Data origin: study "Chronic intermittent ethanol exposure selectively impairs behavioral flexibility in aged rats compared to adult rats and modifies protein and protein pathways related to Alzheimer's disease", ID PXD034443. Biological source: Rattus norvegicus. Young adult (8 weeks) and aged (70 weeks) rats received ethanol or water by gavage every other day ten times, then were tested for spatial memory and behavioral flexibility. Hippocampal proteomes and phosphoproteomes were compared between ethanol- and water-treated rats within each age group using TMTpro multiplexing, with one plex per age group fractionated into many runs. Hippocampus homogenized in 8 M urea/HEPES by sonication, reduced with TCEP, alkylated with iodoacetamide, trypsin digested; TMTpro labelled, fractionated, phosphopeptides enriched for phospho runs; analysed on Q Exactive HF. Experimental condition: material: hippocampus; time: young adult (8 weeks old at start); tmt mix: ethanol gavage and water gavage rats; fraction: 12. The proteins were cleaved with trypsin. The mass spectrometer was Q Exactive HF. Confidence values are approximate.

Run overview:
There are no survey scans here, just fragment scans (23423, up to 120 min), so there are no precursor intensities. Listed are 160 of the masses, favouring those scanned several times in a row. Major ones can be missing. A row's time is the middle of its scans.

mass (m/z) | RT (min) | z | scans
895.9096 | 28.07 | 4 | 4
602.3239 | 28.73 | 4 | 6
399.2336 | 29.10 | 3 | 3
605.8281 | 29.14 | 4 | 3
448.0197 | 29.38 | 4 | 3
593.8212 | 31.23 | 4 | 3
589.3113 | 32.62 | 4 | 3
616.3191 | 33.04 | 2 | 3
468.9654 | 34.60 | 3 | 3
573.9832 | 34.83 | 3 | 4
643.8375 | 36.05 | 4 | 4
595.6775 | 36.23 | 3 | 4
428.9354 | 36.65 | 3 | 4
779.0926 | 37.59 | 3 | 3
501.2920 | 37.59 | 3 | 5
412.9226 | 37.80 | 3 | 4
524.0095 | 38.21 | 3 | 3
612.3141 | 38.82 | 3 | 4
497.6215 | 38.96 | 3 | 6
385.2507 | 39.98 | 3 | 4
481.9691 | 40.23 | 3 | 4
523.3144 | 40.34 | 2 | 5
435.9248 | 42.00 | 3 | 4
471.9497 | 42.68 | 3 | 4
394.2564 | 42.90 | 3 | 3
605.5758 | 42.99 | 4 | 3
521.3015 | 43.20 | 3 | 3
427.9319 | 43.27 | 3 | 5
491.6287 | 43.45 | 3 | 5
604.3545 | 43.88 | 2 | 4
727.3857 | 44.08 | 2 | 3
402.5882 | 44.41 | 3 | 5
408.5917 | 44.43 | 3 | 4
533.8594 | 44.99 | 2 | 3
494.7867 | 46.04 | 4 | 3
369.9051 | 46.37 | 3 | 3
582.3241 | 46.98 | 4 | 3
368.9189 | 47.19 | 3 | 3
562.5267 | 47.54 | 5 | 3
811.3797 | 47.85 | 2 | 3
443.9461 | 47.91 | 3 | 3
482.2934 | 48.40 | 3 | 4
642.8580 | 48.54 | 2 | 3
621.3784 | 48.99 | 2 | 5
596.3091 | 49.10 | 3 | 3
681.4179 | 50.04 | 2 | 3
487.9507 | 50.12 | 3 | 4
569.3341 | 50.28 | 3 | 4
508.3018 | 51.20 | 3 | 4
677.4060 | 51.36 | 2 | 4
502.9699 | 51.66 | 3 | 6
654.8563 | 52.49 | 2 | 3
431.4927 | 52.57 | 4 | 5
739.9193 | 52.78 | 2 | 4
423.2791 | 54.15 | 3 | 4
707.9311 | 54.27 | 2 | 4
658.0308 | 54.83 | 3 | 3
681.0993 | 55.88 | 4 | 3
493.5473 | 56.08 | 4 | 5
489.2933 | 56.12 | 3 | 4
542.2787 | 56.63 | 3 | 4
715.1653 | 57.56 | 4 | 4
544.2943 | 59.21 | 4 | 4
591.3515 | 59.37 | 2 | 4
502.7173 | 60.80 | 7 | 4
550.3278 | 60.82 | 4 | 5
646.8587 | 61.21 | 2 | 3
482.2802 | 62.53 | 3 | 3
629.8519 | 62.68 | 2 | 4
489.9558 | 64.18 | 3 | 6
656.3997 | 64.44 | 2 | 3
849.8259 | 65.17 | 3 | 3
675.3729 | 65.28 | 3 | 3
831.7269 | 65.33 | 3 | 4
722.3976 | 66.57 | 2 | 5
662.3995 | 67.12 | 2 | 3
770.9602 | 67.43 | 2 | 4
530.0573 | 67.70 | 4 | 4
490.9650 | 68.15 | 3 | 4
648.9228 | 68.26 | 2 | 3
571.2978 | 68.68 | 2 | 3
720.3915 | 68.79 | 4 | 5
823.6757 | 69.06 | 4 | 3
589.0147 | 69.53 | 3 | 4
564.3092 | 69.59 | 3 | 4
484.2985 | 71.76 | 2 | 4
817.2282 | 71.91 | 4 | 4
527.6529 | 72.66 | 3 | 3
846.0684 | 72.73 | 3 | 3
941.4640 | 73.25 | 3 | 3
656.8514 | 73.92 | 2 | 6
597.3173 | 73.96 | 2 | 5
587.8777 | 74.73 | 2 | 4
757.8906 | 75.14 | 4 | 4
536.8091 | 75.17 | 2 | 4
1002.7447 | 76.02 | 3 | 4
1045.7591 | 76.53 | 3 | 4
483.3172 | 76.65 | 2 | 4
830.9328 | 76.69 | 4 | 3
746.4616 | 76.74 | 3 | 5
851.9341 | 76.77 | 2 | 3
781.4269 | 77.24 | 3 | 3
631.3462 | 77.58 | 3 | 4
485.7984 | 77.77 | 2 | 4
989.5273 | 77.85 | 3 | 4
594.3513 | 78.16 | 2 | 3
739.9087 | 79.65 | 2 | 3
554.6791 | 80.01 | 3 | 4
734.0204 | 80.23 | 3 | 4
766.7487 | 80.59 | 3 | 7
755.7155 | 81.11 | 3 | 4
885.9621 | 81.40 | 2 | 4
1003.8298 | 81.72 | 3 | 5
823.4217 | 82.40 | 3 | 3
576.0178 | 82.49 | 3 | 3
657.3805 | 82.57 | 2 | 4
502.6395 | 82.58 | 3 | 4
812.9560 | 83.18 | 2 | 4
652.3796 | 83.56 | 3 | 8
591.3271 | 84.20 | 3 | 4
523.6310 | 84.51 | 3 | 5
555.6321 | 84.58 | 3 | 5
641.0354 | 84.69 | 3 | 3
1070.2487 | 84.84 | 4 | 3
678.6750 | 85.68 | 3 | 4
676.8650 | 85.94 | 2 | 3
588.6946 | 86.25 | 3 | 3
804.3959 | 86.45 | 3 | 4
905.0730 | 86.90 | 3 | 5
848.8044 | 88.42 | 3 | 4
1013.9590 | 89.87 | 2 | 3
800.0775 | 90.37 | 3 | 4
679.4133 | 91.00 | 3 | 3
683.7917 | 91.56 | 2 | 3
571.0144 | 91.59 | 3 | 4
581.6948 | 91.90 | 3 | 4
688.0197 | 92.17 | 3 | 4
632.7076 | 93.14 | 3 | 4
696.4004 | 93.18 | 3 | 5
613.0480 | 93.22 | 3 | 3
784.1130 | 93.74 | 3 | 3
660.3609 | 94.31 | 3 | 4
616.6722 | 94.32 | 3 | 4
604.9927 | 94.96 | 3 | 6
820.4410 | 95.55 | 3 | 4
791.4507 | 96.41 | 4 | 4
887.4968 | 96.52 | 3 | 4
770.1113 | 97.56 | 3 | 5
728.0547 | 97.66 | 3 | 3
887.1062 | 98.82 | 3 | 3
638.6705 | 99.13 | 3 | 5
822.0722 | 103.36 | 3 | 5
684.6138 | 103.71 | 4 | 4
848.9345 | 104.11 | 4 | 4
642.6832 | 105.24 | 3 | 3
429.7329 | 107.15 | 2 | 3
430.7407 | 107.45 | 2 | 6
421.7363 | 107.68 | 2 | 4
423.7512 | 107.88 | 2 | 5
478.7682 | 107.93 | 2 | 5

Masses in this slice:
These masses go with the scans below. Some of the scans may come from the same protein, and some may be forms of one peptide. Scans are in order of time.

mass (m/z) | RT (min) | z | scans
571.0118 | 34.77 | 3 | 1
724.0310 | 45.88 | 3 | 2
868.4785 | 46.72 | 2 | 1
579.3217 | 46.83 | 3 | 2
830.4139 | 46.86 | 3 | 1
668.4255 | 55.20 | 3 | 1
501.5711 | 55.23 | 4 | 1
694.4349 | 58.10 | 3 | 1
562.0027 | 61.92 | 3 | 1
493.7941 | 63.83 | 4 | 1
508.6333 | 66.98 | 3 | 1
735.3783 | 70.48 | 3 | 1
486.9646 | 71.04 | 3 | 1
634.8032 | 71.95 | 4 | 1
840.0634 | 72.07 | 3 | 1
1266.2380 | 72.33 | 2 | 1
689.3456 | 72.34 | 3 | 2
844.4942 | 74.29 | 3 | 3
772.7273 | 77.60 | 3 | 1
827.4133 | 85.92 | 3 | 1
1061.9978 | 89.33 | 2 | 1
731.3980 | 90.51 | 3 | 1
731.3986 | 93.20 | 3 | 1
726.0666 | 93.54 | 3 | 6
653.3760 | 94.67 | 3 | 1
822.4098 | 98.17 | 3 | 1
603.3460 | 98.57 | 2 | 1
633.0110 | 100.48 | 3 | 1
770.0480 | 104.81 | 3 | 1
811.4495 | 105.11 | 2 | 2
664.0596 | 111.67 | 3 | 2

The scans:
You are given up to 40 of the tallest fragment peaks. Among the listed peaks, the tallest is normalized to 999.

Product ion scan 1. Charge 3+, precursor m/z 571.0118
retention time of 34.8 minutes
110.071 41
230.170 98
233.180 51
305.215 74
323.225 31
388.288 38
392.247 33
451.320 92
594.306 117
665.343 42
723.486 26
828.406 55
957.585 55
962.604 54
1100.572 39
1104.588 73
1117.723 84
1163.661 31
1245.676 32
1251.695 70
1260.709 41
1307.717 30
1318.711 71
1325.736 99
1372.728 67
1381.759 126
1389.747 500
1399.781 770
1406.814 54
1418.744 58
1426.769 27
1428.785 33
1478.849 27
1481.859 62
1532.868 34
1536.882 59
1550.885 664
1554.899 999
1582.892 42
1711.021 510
Interpretation: (tmtpro)-SSDAYK(tmtpro)K(tmtpro) - good
Annotated peaks:
mz,ion
451.32,y1
1117.72,y4
392.25,b1
594.31,b3
665.34,b4
828.41,b5
1260.71,b6
1711.02,precursor
305.22,whole tag

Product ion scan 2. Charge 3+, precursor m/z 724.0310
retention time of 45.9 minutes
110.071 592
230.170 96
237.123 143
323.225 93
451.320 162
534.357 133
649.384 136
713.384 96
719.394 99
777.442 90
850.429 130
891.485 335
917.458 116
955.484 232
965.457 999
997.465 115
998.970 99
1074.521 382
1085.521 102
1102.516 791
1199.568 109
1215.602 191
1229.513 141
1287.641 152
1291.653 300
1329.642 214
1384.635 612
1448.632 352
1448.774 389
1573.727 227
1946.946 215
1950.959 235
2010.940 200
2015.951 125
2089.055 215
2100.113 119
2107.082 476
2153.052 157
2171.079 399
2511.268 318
Interpretation: (tmtpro)-VEEGMN(deam)HINQDM(ox)K(tmtpro) - firm
Annotated peaks:
mz,ion
451.32,y1
713.38,y3
955.48,y5
719.39,b4
850.43,b5
965.46,b6
1102.52,b7
1215.60,b8
1329.64,b9
534.36,y2-CH4SO
649.38,y3-CH4SO
777.44,y4-CH4SO
891.49,y5-CH4SO
1074.52,a7
110.07,immonium H

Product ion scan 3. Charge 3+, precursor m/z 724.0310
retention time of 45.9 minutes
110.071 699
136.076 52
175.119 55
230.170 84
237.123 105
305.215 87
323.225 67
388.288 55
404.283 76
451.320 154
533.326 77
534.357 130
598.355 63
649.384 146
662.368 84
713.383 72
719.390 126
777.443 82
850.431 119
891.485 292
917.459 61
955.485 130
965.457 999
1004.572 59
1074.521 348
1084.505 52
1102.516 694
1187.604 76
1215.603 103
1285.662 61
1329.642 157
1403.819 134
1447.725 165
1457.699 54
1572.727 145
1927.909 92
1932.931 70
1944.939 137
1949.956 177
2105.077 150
Same precursor as scan 2 and at about the same time. Recurring here: scan 2's b5, b6, b7, b8, b9, y1, y3 and y5.
Interpretation: (tmtpro)-VEEGMN(deam)HINQDM(ox)K(tmtpro) - firm
Annotated peaks:
mz,ion
451.32,y1
598.36,y2
713.38,y3
955.49,y5
404.28,b1
533.33,b2
662.37,b3
719.39,b4
850.43,b5
965.46,b6
1102.52,b7
1215.60,b8
1329.64,b9
1457.70,b10
1572.73,b11
534.36,y2-CH4SO
649.38,y3-CH4SO
777.44,y4-CH4SO
891.49,y5-CH4SO
1004.57,y6-CH4SO
1084.51,b7-H2O
1074.52,a7
1187.60,a8
110.07,immonium H
305.22,whole tag

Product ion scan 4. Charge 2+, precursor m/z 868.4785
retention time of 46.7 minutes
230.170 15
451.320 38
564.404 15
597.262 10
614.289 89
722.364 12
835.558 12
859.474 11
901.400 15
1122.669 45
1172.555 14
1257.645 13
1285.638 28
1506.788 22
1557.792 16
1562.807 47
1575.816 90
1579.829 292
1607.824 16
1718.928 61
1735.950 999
Interpretation: RDVAGDASESALLK(tmtpro) - good
Annotated peaks:
mz,ion
451.32,y1
564.40,y2
835.56,y5
1122.67,y8
614.29,b6
901.40,b9
1172.56,b12
1285.64,b13
597.26,b6-NH3
1257.65,a13
859.47,precursor-H2O 2+
1735.95,precursor

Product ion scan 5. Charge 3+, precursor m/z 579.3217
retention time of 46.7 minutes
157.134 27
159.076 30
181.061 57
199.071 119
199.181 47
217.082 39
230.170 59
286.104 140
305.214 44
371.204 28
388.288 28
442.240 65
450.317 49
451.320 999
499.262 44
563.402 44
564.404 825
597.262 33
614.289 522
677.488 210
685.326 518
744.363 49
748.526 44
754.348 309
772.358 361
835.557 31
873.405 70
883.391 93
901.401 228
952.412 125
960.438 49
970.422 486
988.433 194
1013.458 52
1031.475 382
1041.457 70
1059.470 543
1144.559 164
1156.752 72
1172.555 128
Same neutral mass as scan 4, at another charge and at about the same time. Shared peaks include scan 4's b6, b9, b12, y1, y2 and y5.
Interpretation: RDVAGDASESALLK(tmtpro) - firm
Annotated peaks:
mz,ion
451.32,y1
564.40,y2
677.49,y3
748.53,y4
835.56,y5
371.20,b3
442.24,b4
499.26,b5
614.29,b6
685.33,b7
772.36,b8
901.40,b9
988.43,b10
1059.47,b11
1172.56,b12
597.26,b6-NH3
754.35,b8-H2O
883.39,b9-H2O
970.42,b10-H2O
1041.46,b11-H2O
744.36,a8
873.41,a9
960.44,a10
1031.48,a11
1144.56,a12
159.08,int. AS
199.07,int. SE-H2O
217.08,int. SE
305.21,whole tag

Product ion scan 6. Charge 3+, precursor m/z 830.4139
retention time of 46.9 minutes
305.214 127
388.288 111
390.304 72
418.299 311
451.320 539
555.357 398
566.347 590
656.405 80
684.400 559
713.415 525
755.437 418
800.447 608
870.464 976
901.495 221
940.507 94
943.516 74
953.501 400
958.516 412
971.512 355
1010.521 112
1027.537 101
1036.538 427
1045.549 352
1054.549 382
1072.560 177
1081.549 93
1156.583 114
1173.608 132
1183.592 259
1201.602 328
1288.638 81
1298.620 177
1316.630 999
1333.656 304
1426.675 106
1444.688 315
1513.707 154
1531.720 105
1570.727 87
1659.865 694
Interpretation: (tmtpro)-IHEADTTEDQSGTSFDK(tmtpro) - firm
Annotated peaks:
mz,ion
451.32,y1
566.35,y2
713.42,y3
800.45,y4
901.50,y5
958.52,y6
1045.55,y7
1173.61,y8
1288.64,y9
418.30,b1
555.36,b2
684.40,b3
755.44,b4
870.46,b5
971.51,b6
1072.56,b7
1201.60,b8
1316.63,b9
1444.69,b10
1531.72,b11
940.51,y6-H2O
1027.54,y7-H2O
1156.58,y8-NH3
953.50,b6-H2O
1054.55,b7-H2O
1183.59,b8-H2O
1298.62,b9-H2O
1426.68,b10-H2O
1513.71,b11-H2O
1570.73,b12-H2O
390.30,a1
656.41,a3
943.52,a6
305.21,whole tag

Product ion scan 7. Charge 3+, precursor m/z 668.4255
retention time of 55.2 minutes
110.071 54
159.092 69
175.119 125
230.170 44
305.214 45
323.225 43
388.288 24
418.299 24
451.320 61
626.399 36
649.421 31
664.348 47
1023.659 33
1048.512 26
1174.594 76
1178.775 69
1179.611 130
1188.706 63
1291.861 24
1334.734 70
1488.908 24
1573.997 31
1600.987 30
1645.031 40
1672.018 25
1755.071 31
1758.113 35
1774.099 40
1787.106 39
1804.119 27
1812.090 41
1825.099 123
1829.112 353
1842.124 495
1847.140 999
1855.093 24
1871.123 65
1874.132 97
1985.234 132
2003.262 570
Interpretation: (tmtpro)-LREELK(tmtpro)PVALAR - good
Annotated peaks:
mz,ion
175.12,y1
626.40,y6
418.30,b1
1574.00,b8
1645.03,b9
1758.11,b10
2003.26,precursor
305.21,whole tag

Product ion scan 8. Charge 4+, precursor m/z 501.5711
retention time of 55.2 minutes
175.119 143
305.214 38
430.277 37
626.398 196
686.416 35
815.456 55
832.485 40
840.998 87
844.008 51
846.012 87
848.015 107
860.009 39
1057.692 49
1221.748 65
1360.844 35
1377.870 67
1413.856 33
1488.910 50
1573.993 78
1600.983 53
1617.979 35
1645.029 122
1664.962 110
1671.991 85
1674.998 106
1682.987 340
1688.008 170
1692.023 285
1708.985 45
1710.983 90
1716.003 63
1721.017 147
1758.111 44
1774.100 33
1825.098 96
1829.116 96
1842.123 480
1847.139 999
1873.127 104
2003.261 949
Same neutral mass as scan 7, at another charge and at about the same time. Shared peaks include that scan's b8, b9, b10, y1 and y6.
Interpretation: (tmtpro)-LREELK(tmtpro)PVALAR - firm
Annotated peaks:
mz,ion
175.12,y1
430.28,y4
626.40,y6
832.49,b4
1377.87,b6
1573.99,b8
1645.03,b9
1758.11,b10
686.42,b3-NH3
815.46,b4-NH3
1360.84,b6-NH3
2003.26,precursor
305.21,whole tag

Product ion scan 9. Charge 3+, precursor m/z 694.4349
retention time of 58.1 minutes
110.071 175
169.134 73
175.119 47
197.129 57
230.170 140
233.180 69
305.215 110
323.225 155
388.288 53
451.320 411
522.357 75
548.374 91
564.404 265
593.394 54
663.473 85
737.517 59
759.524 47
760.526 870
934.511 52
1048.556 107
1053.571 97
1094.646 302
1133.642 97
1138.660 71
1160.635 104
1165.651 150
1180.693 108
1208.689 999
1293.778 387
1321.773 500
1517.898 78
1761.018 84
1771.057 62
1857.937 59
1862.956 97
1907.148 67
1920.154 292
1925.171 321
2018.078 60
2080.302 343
Interpretation: (tmtpro)-K(tmtpro)GGQDNIPVLK(tmtpro) - firm
Annotated peaks:
mz,ion
451.32,y1
564.40,y2
663.47,y3
760.53,y4
737.52,b1
1094.65,b5
1208.69,b6
1321.77,b7
1517.90,b9
1180.69,a6
1293.78,a7
169.13,int. PV-CO
197.13,int. PV
305.22,whole tag

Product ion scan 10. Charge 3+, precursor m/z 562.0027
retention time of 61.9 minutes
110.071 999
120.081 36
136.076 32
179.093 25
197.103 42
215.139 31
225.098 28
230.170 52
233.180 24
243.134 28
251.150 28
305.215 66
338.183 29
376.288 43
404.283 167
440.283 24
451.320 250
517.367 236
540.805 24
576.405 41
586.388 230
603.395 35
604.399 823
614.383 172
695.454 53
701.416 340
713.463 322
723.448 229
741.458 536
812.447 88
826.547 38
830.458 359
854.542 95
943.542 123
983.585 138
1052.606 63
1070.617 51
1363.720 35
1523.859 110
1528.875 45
Interpretation: (tmtpro)-LVSDWNTLK(tmtpro) - fair
Annotated peaks:
mz,ion
451.32,y1
540.81,y6 2+
517.37,b2
604.40,b3
586.39,b3-H2O
701.42,b4-H2O
576.41,a3
305.22,whole tag

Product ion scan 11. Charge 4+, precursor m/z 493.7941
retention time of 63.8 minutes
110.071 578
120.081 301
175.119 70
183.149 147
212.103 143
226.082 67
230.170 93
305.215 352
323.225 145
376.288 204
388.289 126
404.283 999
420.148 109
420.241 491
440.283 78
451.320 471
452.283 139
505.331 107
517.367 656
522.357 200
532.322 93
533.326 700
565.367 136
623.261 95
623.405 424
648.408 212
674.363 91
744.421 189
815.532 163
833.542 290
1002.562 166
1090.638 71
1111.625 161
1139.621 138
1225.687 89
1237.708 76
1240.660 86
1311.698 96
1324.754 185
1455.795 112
Interpretation: (tmtpro)-VIMVT(-h2o)GDHPITAK(tmtpro) - tentative / (tmtpro)-VIMVTGD(-h2o)HPITAK(tmtpro) - speculative
Annotated peaks for the first candidate:
mz,ion
451.32,y1
522.36,y2
623.41,y3
833.54,y5
1225.69,y9
1324.75,y10
1455.80,y11
404.28,b1
517.37,b2
648.41,b3
1002.56,b7
1139.62,b8
505.33,y2-NH3
815.53,y5-H2O
376.29,a1
1111.63,a8
110.07,immonium H
305.22,whole tag

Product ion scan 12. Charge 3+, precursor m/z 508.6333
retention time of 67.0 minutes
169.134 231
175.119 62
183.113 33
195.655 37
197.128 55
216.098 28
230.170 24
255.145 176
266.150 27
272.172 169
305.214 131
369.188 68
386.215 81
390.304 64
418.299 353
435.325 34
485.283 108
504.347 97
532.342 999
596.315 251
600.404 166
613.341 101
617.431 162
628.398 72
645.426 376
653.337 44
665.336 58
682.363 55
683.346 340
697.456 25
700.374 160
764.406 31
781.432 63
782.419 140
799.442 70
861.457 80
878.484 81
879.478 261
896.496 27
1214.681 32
Interpretation: no confident match

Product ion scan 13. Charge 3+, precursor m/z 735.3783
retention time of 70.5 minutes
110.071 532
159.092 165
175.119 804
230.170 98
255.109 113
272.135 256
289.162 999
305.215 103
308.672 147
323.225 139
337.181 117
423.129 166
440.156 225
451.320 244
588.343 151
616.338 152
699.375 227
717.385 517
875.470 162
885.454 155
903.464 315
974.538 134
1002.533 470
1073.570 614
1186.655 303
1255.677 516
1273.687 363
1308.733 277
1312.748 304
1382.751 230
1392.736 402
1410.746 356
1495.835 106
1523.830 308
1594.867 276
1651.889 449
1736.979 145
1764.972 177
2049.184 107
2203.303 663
Interpretation: (tmtpro)-SSHTWVALSHIAGLC(triox)NR - good
Annotated peaks:
mz,ion
175.12,y1
289.16,y2
440.16,y3
616.34,b3
308.67,b3 2+
717.39,b4
903.46,b5
1002.53,b6
1073.57,b7
1186.66,b8
1273.69,b9
1410.75,b10
1523.83,b11
1594.87,b12
1651.89,b13
1764.97,b14
272.14,y2-NH3
423.13,y3-NH3
699.38,b4-H2O
885.45,b5-H2O
1255.68,b9-H2O
1392.74,b10-H2O
588.34,a3
875.47,a5
974.54,a6
1382.75,a10
1495.84,a11
1736.98,a14
110.07,immonium H
159.09,immonium W
305.22,whole tag

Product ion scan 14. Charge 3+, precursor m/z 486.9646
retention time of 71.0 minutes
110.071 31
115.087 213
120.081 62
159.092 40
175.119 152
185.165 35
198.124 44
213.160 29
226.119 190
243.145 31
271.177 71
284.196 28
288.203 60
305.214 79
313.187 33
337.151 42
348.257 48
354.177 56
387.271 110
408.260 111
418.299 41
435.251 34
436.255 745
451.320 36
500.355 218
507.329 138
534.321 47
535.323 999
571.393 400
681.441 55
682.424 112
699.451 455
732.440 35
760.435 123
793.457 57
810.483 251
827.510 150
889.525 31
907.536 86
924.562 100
Interpretation: (tmtpro)-MVPQQALVIR - firm
Annotated peaks:
mz,ion
175.12,y1
288.20,y2
387.27,y3
500.36,y4
571.39,y5
699.45,y6
827.51,y7
924.56,y8
436.26,b1
535.32,b2
760.44,b4
271.18,y2-NH3
682.42,y6-NH3
810.48,y7-NH3
907.54,y8-NH3
408.26,a1
507.33,a2
732.44,a4
185.17,int. LV-CO
198.12,int. PQ-CO
213.16,int. LV
226.12,int. PQ
284.20,int. ALV
313.19,int. QAL
354.18,int. PQQ
305.21,whole tag

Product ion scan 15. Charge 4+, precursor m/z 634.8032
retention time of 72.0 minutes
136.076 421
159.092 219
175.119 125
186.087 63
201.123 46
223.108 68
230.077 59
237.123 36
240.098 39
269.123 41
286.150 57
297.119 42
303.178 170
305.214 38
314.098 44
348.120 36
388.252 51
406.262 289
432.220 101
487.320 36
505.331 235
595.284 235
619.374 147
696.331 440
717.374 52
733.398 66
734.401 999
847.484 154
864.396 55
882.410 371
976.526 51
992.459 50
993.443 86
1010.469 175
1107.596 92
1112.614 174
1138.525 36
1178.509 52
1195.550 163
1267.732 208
Interpretation: (tmtpro)-TVNDLEDSYGQQWTYEQR - firm
Annotated peaks:
mz,ion
175.12,y1
303.18,y2
432.22,y3
595.28,y4
696.33,y5
882.41,y6
1010.47,y7
1138.53,y8
1195.55,y9
406.26,b1
505.33,b2
619.37,b3
734.40,b4
847.48,b5
976.53,b6
286.15,y2-NH3
864.40,y6-H2O
992.46,y7-H2O
993.44,y7-NH3
487.32,b2-H2O
717.37,b4-NH3
186.09,int. GQ
230.08,int. ND
136.08,immonium Y
159.09,immonium W
305.21,whole tag

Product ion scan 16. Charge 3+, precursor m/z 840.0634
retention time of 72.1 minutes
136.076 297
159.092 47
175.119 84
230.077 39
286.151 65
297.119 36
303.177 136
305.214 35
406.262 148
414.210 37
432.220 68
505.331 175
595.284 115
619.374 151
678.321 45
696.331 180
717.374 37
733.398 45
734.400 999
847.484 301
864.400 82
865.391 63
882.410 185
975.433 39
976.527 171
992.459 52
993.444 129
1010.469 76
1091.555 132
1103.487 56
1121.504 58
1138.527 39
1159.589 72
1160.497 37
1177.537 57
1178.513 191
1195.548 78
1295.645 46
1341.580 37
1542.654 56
Relative to scan 15, this peptide measures about 18.02 Da lighter. Recurring here: scan 15's y2, y3, y4, y5, y6, y7, y8 and y9.
Interpretation: (tmtpro)-TVNDLEDS(-h2o)YGQQWTYEQR - good
Annotated peaks:
mz,ion
175.12,y1
303.18,y2
432.22,y3
595.28,y4
696.33,y5
882.41,y6
1010.47,y7
1138.53,y8
1195.55,y9
1542.65,y12
406.26,b1
505.33,b2
619.37,b3
734.40,b4
847.48,b5
976.53,b6
1091.56,b7
286.15,y2-NH3
414.21,y3-H2O
678.32,y5-H2O
864.40,y6-H2O
865.39,y6-NH3
992.46,y7-H2O
993.44,y7-NH3
1121.50,y8-NH3
1177.54,y9-H2O
1178.51,y9-NH3
1341.58,y10-NH3
717.37,b4-NH3
230.08,int. ND
136.08,immonium Y
159.09,immonium W
305.21,whole tag

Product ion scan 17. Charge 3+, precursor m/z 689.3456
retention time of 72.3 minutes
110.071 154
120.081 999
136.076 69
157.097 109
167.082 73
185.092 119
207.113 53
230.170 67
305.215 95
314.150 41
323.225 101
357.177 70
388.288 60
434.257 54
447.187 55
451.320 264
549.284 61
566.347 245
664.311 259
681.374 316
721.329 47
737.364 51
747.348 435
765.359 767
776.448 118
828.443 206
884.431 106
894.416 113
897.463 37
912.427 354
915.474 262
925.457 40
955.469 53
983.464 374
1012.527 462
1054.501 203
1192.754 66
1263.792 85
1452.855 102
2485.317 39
Interpretation: (tmtpro)-EDDTFAAPSFDDK(tmtpro) - firm
Annotated peaks:
mz,ion
451.32,y1
566.35,y2
681.37,y3
828.44,y4
915.47,y5
1012.53,y6
434.26,b1
549.28,b2
664.31,b3
765.36,b4
912.43,b5
983.46,b6
1054.50,b7
897.46,y5-H2O
747.35,b4-H2O
894.42,b5-H2O
737.36,a4
884.43,a5
955.47,a6
157.10,int. PS-CO
167.08,int. PS-H2O
185.09,int. PS
447.19,int. PSFD
120.08,immonium F
305.22,whole tag

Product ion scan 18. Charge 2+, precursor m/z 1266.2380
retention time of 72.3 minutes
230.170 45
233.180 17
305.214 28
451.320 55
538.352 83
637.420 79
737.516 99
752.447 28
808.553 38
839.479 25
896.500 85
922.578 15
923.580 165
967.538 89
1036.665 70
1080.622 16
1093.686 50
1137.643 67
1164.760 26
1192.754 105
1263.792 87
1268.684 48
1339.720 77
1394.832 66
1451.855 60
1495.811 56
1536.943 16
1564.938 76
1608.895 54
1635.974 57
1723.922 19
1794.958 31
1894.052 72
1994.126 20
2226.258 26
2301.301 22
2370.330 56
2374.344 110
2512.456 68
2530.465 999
Interpretation: (tmtpro)-K(tmtpro)ADIGVAMGIAGSDVSK(tmtpro) - firm
Annotated peaks:
mz,ion
451.32,y1
538.35,y2
637.42,y3
752.45,y4
839.48,y5
896.50,y6
967.54,y7
1080.62,y8
1137.64,y9
1268.68,y10
1339.72,y11
1495.81,y13
1608.90,y14
1723.92,y15
1794.96,y16
737.52,b1
808.55,b2
923.58,b3
1036.67,b4
1093.69,b5
1192.75,b6
1263.79,b7
1394.83,b8
1451.86,b9
1564.94,b10
1635.97,b11
1994.13,b15
1164.76,a6
1536.94,a10
305.21,whole tag

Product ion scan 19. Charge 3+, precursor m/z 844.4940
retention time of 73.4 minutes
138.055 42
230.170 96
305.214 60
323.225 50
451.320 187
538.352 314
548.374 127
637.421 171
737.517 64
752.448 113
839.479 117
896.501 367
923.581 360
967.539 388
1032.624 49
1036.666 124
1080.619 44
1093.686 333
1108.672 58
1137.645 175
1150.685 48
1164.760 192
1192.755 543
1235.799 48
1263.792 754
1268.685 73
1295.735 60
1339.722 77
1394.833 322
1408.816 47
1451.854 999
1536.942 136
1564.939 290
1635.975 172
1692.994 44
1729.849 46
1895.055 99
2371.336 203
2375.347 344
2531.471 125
Same neutral mass as scan 18, in a different charge state. Shared peaks include that scan's y4, y5, y6, y7, y8, y9, y10 and y11.
Interpretation: (tmtpro)-K(tmtpro)ADIGVAMGIAGSDVSK(tmtpro) - firm
Annotated peaks:
mz,ion
451.32,y1
538.35,y2
637.42,y3
752.45,y4
839.48,y5
896.50,y6
967.54,y7
1080.62,y8
1137.65,y9
1268.69,y10
1339.72,y11
737.52,b1
923.58,b3
1036.67,b4
1093.69,b5
1192.76,b6
1263.79,b7
1394.83,b8
1451.85,b9
1564.94,b10
1635.98,b11
1692.99,b12
1895.06,b14
1164.76,a6
1235.80,a7
1536.94,a10
2531.47,precursor
305.21,whole tag

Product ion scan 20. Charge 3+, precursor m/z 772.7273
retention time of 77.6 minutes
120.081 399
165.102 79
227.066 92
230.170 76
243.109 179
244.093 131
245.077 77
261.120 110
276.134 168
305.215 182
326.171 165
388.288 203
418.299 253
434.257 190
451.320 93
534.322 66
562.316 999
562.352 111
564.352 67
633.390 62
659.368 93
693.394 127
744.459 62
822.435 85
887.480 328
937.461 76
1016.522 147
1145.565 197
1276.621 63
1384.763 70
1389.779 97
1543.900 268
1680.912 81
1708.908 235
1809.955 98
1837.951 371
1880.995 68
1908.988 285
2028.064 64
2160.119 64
Interpretation: (tmtpro)-EQPLDEEMK(tmtpro)EAFQN - firm
Annotated peaks:
mz,ion
261.12,y2
434.26,b1
562.32,b2
659.37,b3
887.48,b5
1016.52,b6
1145.57,b7
1708.91,b9
1837.95,b10
1908.99,b11
243.11,y2-H2O
244.09,y2-NH3
534.32,a2
1680.91,a9
1809.96,a10
1881.00,a11
227.07,int. DE-H2O
245.08,int. DE
276.13,int. FQ
326.17,int. PLD
562.35,int. K(tmtpro)E
564.35,int. MK(tmtpro)
633.39,int. K(tmtpro)EA
693.39,int. EMK(tmtpro)
822.44,int. EEMK(tmtpro)
120.08,immonium F
305.22,whole tag

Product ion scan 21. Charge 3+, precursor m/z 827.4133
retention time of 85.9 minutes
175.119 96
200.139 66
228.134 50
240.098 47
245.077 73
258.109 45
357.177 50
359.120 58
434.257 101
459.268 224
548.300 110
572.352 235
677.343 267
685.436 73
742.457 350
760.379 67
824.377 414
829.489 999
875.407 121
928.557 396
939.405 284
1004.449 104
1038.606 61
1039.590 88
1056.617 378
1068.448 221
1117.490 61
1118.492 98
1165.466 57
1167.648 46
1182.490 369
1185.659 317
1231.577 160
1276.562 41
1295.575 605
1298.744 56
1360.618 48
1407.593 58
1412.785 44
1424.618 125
Interpretation: (tmtpro)-ENEM(ox)DENLEQVSGIIGNLR - firm
Annotated peaks:
mz,ion
175.12,y1
459.27,y4
572.35,y5
685.44,y6
742.46,y7
829.49,y8
928.56,y9
1056.62,y10
1185.66,y11
1298.74,y12
1412.79,y13
434.26,b1
548.30,b2
677.34,b3
824.38,b4
939.41,b5
1068.45,b6
1182.49,b7
1295.58,b8
1424.62,b9
1038.61,y10-H2O
1039.59,y10-NH3
1167.65,y11-H2O
760.38,b4-CH4SO
875.41,b5-CH4SO
1004.45,b6-CH4SO
1118.49,b7-CH4SO
1165.47,b7-NH3
1231.58,b8-CH4SO
1360.62,b9-CH4SO
1407.59,b9-NH3
200.14,int. NL-CO
228.13,int. NL
240.10,int. EQ-H2O
245.08,int. DE
258.11,int. EQ
357.18,int. ENL
359.12,int. DEN

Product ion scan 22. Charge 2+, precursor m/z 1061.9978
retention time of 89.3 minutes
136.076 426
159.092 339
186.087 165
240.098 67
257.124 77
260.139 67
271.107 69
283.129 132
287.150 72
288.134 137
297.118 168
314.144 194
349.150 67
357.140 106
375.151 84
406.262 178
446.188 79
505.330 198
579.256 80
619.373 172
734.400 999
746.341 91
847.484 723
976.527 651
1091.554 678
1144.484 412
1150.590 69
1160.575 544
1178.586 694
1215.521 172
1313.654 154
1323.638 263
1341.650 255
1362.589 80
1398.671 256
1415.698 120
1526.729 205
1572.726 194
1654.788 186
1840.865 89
Compared with scan 15, the neutral mass is about 413.20 Da lighter. Recurring here: that scan's b1, b2, b3, b4, b5 and b6. Moved by the same mass: scan 15's y5 to 283.13 (y2 here).
Interpretation: (tmtpro)-TVNDLEDSYGQQWTY - firm
Annotated peaks:
mz,ion
283.13,y2
406.26,b1
505.33,b2
619.37,b3
734.40,b4
847.48,b5
976.53,b6
1091.55,b7
1178.59,b8
1341.65,b9
1398.67,b10
1526.73,b11
1654.79,b12
1840.87,b13
579.26,y4-H2O
1160.58,b8-H2O
1323.64,b9-H2O
1150.59,a8
1313.65,a9
186.09,int. GQ
257.12,int. QQ
260.14,int. WT-CO
288.13,int. WT
314.14,int. GQQ
349.15,int. YGQ
136.08,immonium Y
159.09,immonium W

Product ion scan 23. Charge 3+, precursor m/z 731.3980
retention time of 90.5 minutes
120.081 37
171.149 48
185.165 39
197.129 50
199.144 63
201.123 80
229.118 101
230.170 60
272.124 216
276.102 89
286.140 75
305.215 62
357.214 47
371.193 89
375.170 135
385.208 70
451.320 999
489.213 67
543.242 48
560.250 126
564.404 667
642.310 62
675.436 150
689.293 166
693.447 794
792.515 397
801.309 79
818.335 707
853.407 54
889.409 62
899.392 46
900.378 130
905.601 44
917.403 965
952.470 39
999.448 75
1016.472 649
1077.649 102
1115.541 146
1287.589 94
Interpretation: M(ox)QVNAEEVVVGDLVEIK(tmtpro) - firm
Annotated peaks:
mz,ion
451.32,y1
564.40,y2
693.45,y3
792.52,y4
905.60,y5
1077.65,y7
276.10,b2
375.17,b3
489.21,b4
560.25,b5
689.29,b6
818.34,b7
917.40,b8
1016.47,b9
1115.54,b10
1287.59,b12
675.44,y3-H2O
801.31,b7-NH3
853.41,b8-CH4SO
899.39,b8-H2O
900.38,b8-NH3
952.47,b9-CH4SO
999.45,b9-NH3
889.41,a8
171.15,int. VV-CO
199.14,int. VV
201.12,int. EV-CO
229.12,int. EV
272.12,int. VGD
286.14,int. GDL
371.19,int. VVGD
385.21,int. VGDL
305.22,whole tag

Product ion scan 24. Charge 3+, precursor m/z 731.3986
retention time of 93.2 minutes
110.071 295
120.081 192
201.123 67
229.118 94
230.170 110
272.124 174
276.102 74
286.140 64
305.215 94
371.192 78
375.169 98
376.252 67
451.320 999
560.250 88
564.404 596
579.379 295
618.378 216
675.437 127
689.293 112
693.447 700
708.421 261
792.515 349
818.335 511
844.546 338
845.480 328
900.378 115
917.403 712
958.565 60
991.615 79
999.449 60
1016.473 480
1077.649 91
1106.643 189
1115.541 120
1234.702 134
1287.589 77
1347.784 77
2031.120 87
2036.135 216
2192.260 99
Same precursor as scan 23, but 3 min later. Recurring here: scan 23's b9, b10, b12, y1, y2, y3, y4 and y7.
Interpretation: M(ox)QVNAEEVVVGDLVEIK(tmtpro) - firm
Annotated peaks:
mz,ion
451.32,y1
564.40,y2
693.45,y3
792.52,y4
1077.65,y7
276.10,b2
375.17,b3
560.25,b5
689.29,b6
818.34,b7
917.40,b8
1016.47,b9
1115.54,b10
1287.59,b12
675.44,y3-H2O
900.38,b8-NH3
999.45,b9-NH3
201.12,int. EV-CO
229.12,int. EV
272.12,int. VGD
286.14,int. GDL
371.19,int. VVGD
305.22,whole tag

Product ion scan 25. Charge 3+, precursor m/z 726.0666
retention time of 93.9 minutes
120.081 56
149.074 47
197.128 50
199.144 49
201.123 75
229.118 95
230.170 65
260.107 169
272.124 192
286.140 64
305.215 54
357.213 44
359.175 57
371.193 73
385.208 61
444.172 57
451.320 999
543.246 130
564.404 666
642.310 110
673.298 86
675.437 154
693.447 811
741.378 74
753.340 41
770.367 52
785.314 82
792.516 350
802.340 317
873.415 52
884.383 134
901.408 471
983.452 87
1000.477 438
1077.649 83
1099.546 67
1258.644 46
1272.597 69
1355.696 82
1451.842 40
Compared with scan 23, the neutral mass is about 15.99 Da lighter. Recurring here: that scan's y1, y2, y3, y4 and y7. Shifted by that mass: that scan's b2 to 260.11, b3 to 359.18, b6 to 673.30, b7 to 802.34, b8 to 901.41.
Interpretation: MQVNAEEVVVGDLVEIK(tmtpro) - firm
Annotated peaks:
mz,ion
451.32,y1
564.40,y2
693.45,y3
792.52,y4
1077.65,y7
260.11,b2
359.18,b3
673.30,b6
802.34,b7
901.41,b8
1000.48,b9
1099.55,b10
675.44,y3-H2O
785.31,b7-NH3
884.38,b8-NH3
983.45,b9-NH3
873.42,a8
199.14,int. VV
201.12,int. EV-CO
229.12,int. EV
272.12,int. VGD
286.14,int. GDL
371.19,int. VVGD
385.21,int. VGDL
444.17,int. NAEE
305.22,whole tag

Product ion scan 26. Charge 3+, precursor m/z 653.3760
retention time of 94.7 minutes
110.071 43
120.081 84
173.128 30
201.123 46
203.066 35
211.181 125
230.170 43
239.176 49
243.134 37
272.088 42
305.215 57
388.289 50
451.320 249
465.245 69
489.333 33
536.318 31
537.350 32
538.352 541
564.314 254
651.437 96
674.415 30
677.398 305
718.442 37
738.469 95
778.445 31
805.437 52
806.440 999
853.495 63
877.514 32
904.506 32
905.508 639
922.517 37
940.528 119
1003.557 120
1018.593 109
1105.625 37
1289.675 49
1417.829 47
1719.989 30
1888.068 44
Interpretation: (tmtpro)-C(cam)VLEVISDSLSK(tmtpro) - firm
Annotated peaks:
mz,ion
451.32,y1
538.35,y2
651.44,y3
738.47,y4
853.50,y5
940.53,y6
465.25,b1
564.31,b2
677.40,b3
806.44,b4
905.51,b5
1018.59,b6
1105.63,b7
922.52,y6-H2O
1289.68,b9-H2O
536.32,a2
778.45,a4
877.51,a5
173.13,int. IS-CO
201.12,int. IS
203.07,int. SD
243.13,int. LE
305.22,whole tag

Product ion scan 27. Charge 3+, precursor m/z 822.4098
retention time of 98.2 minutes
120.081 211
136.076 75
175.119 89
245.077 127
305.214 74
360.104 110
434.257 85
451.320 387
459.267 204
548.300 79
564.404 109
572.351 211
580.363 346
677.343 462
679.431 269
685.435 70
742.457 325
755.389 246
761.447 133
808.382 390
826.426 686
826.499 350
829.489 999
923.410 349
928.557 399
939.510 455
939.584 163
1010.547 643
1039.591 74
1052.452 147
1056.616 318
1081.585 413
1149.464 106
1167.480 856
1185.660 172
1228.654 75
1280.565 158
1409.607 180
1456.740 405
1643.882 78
Relative to scan 21, this peptide measures about 15.01 Da lighter. The peaks in common include scan 21's y4, y5, y6, y7, y8, y9, y10 and y11. Shifted by that mass: scan 21's b7 to 1167.48, b8 to 1280.57, b9 to 1409.61.
Interpretation: (tmtpro)-ENEMDEN(deam)LEQVSGIIGNLR - firm
Annotated peaks:
mz,ion
175.12,y1
459.27,y4
572.35,y5
685.44,y6
742.46,y7
829.49,y8
928.56,y9
1056.62,y10
1185.66,y11
434.26,b1
548.30,b2
677.34,b3
808.38,b4
923.41,b5
1052.45,b6
1167.48,b7
1280.57,b8
1409.61,b9
1039.59,y10-NH3
1149.46,b7-H2O
245.08,int. DE
360.10,int. DEN(deam)
305.21,whole tag

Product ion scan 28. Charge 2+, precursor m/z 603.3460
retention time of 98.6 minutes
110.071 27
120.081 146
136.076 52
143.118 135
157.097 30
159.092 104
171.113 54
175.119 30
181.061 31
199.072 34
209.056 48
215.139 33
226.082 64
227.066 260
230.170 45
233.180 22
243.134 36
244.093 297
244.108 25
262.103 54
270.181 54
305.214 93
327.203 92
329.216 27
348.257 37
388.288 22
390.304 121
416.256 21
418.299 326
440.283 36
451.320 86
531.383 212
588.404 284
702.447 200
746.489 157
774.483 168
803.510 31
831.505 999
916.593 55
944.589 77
Interpretation: (tmtpro)-ILGWGIEN - firm
Annotated peaks:
mz,ion
262.10,y2
418.30,b1
531.38,b2
588.40,b3
774.48,b4
831.51,b5
944.59,b6
244.09,y2-H2O
390.30,a1
746.49,a4
803.51,a5
916.59,a6
143.12,int. LG-CO
171.11,int. LG
215.14,int. IE-CO
243.13,int. IE
244.11,int. GW
159.09,immonium W
305.21,whole tag

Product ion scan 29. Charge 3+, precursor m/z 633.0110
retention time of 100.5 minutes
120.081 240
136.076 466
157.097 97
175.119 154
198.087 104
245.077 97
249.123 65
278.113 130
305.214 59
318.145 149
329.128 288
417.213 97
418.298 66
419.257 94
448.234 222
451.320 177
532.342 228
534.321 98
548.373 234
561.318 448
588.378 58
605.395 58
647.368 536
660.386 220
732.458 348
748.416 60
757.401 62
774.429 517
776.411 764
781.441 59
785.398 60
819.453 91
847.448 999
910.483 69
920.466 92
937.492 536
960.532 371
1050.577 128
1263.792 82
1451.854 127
Interpretation: (tmtpro)-GGLDEALYNVIAMAR - firm
Annotated peaks:
mz,ion
175.12,y1
448.23,y4
561.32,y5
660.39,y6
774.43,y7
937.49,y8
1050.58,y9
419.26,b2
532.34,b3
647.37,b4
776.41,b5
847.45,b6
960.53,b7
757.40,y7-NH3
920.47,y8-NH3
748.42,a5
819.45,a6
245.08,int. DE
278.11,int. YN
136.08,immonium Y
305.21,whole tag

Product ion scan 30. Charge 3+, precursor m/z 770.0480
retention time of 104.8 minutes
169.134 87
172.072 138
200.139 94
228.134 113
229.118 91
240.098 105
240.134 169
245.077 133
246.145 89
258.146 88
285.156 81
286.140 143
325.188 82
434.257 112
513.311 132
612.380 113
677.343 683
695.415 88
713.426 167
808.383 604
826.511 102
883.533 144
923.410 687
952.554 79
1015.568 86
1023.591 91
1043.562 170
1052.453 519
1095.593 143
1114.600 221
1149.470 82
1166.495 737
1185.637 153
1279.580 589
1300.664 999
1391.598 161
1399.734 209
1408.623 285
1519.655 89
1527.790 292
Compared with scan 27, the neutral mass is about 157.09 Da lighter. Recurring here: scan 27's b1, b3, b4, b5 and b6.
Interpretation: (tmtpro)-ENEMDENLEQVSGIIGNL - firm
Annotated peaks:
mz,ion
246.15,y2
434.26,b1
677.34,b3
808.38,b4
923.41,b5
1052.45,b6
1166.50,b7
1279.58,b8
1408.62,b9
228.13,y2-H2O
229.12,y2-NH3
285.16,y3-H2O
286.14,y3-NH3
1149.47,b7-NH3
1391.60,b9-NH3
1519.66,b10-NH3
172.07,int. GN
240.13,int. SGI-H2O
245.08,int. DE
258.15,int. SGI

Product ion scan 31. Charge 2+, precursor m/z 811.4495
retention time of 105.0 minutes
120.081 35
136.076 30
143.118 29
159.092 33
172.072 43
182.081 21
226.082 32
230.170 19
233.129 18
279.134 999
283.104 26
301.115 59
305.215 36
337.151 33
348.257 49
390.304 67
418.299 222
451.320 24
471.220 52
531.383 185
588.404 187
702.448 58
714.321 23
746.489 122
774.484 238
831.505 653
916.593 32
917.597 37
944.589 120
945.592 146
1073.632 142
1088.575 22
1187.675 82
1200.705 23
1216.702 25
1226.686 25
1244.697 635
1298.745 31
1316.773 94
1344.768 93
Against scan 28, this peptide measures about 416.21 Da heavier. Recurring here: that scan's b1, b2, b3, b4, b5 and b6.
Interpretation: (tmtpro)-ILGWGIENGVPY - firm
Annotated peaks:
mz,ion
182.08,y1
279.13,y2
418.30,b1
531.38,b2
588.40,b3
774.48,b4
831.51,b5
944.59,b6
1073.63,b7
1187.68,b8
1244.70,b9
1226.69,b9-H2O
390.30,a1
746.49,a4
916.59,a6
1216.70,a9
172.07,int. NG
283.10,int. ENG-H2O
301.12,int. ENG
136.08,immonium Y
159.09,immonium W
305.22,whole tag
917.60,a6 iso1

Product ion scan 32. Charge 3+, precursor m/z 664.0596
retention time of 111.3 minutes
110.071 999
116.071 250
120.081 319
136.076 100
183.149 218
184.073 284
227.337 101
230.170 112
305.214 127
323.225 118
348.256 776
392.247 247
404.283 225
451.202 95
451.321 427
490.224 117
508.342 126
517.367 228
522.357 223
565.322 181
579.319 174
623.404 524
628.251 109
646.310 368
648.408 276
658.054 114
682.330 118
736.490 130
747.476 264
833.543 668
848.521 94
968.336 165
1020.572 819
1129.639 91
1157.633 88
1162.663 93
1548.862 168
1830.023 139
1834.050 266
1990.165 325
Interpretation: (tmtpro)-VIMVTGDHPITAK(tmtpro) - firm
Annotated peaks:
mz,ion
451.32,y1
522.36,y2
623.40,y3
736.49,y4
833.54,y5
404.28,b1
517.37,b2
648.41,b3
747.48,b4
848.52,b5
1020.57,b7
1157.63,b8
579.32,b8 2+
1129.64,a8
658.05,precursor-H2O 3+
1990.17,precursor
110.07,immonium H
305.21,whole tag

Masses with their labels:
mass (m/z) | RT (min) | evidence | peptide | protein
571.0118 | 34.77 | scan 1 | (tmtpro)-SSDAYK(tmtpro)K(tmtpro) | Snap25
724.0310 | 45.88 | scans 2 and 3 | (tmtpro)-VEEGMN(deam)HINQDM(ox)K(tmtpro) | a variant or close relative of Snap25
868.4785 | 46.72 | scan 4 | RDVAGDASESALLK(tmtpro) | Atp1a3
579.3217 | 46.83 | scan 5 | RDVAGDASESALLK(tmtpro) | Atp1a3
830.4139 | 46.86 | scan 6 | (tmtpro)-IHEADTTEDQSGTSFDK(tmtpro) | Atp1a3
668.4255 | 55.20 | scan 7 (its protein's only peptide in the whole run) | (tmtpro)-LREELK(tmtpro)PVALAR | Dbt (rests on one peptide)
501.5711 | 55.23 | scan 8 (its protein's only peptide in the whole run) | (tmtpro)-LREELK(tmtpro)PVALAR | Dbt (rests on one peptide)
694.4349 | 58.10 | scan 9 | (tmtpro)-K(tmtpro)GGQDNIPVLK(tmtpro) | Atp1a3
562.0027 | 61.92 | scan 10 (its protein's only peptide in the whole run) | (tmtpro)-LVSDWNTLK(tmtpro) (uncertain) | Sh3bp1, if the peptide is right (rests on one peptide)
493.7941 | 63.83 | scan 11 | (tmtpro)-VIMVT(-h2o)GDHPITAK(tmtpro) (site uncertain) | Atp1a3 (or a close relative)
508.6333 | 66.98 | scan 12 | unassigned | -
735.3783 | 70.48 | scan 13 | (tmtpro)-SSHTWVALSHIAGLC(triox)NR | Atp1a3
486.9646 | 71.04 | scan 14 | (tmtpro)-MVPQQALVIR | Atp1a3 (or a close relative)
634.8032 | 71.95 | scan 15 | (tmtpro)-TVNDLEDSYGQQWTYEQR | Atp1a3
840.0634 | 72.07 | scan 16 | (tmtpro)-TVNDLEDS(-h2o)YGQQWTYEQR | Atp1a3
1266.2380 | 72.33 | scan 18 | (tmtpro)-K(tmtpro)ADIGVAMGIAGSDVSK(tmtpro) | Atp1a3
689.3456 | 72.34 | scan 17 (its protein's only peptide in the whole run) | (tmtpro)-EDDTFAAPSFDDK(tmtpro) | Dgkd (rests on one peptide)
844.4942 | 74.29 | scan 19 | (tmtpro)-K(tmtpro)ADIGVAMGIAGSDVSK(tmtpro) | Atp1a3
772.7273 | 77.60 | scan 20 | (tmtpro)-EQPLDEEMK(tmtpro)EAFQN | Atp1a3
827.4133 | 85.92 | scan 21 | (tmtpro)-ENEM(ox)DENLEQVSGIIGNLR | Snap25
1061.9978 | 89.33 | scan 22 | (tmtpro)-TVNDLEDSYGQQWTY | Atp1a3
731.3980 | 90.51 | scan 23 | M(ox)QVNAEEVVVGDLVEIK(tmtpro) | Atp1a3
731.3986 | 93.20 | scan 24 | M(ox)QVNAEEVVVGDLVEIK(tmtpro) | Atp1a3
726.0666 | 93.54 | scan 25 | MQVNAEEVVVGDLVEIK(tmtpro) | Atp1a3
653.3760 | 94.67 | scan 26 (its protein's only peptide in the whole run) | (tmtpro)-C(cam)VLEVISDSLSK(tmtpro) | Chga (rests on one peptide)
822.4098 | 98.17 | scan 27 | (tmtpro)-ENEMDEN(deam)LEQVSGIIGNLR | Snap25
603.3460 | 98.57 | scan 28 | (tmtpro)-ILGWGIEN | Ctsb
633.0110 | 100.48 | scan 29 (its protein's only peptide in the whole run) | (tmtpro)-GGLDEALYNVIAMAR | Secisbp2l (rests on one peptide)
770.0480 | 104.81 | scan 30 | (tmtpro)-ENEMDENLEQVSGIIGNL | Snap25
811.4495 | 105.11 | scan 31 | (tmtpro)-ILGWGIENGVPY | Ctsb
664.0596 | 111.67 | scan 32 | (tmtpro)-VIMVTGDHPITAK(tmtpro) | Atp1a3 (or a close relative)

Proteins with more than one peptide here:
- Scans 1, 2, 3, 21, 27 and 30: 4 peptides of Synaptosomal-associated protein 25 (Snap25, P60881) or of its close relatives.
- Scans 4, 5, 6, 9, 11, 13, 14, 15, 16, 18, 19, 20, 22, 23, 24, 25 and 32: 11 peptides of Sodium/potassium-transporting ATPase subunit alpha-3 (Atp1a3, P06687). These scans cover residues 154-163, 168-184, 387-420, 424-448, 517-530, 603-615, 717-733 and 884-901 of its 1013 residues. 2 of the peptides could also come from a close relative.
- Scans 28 and 31: 2 peptides of Cathepsin B (Ctsb, P00787). These scans cover residues 282-293 of its 339 residues.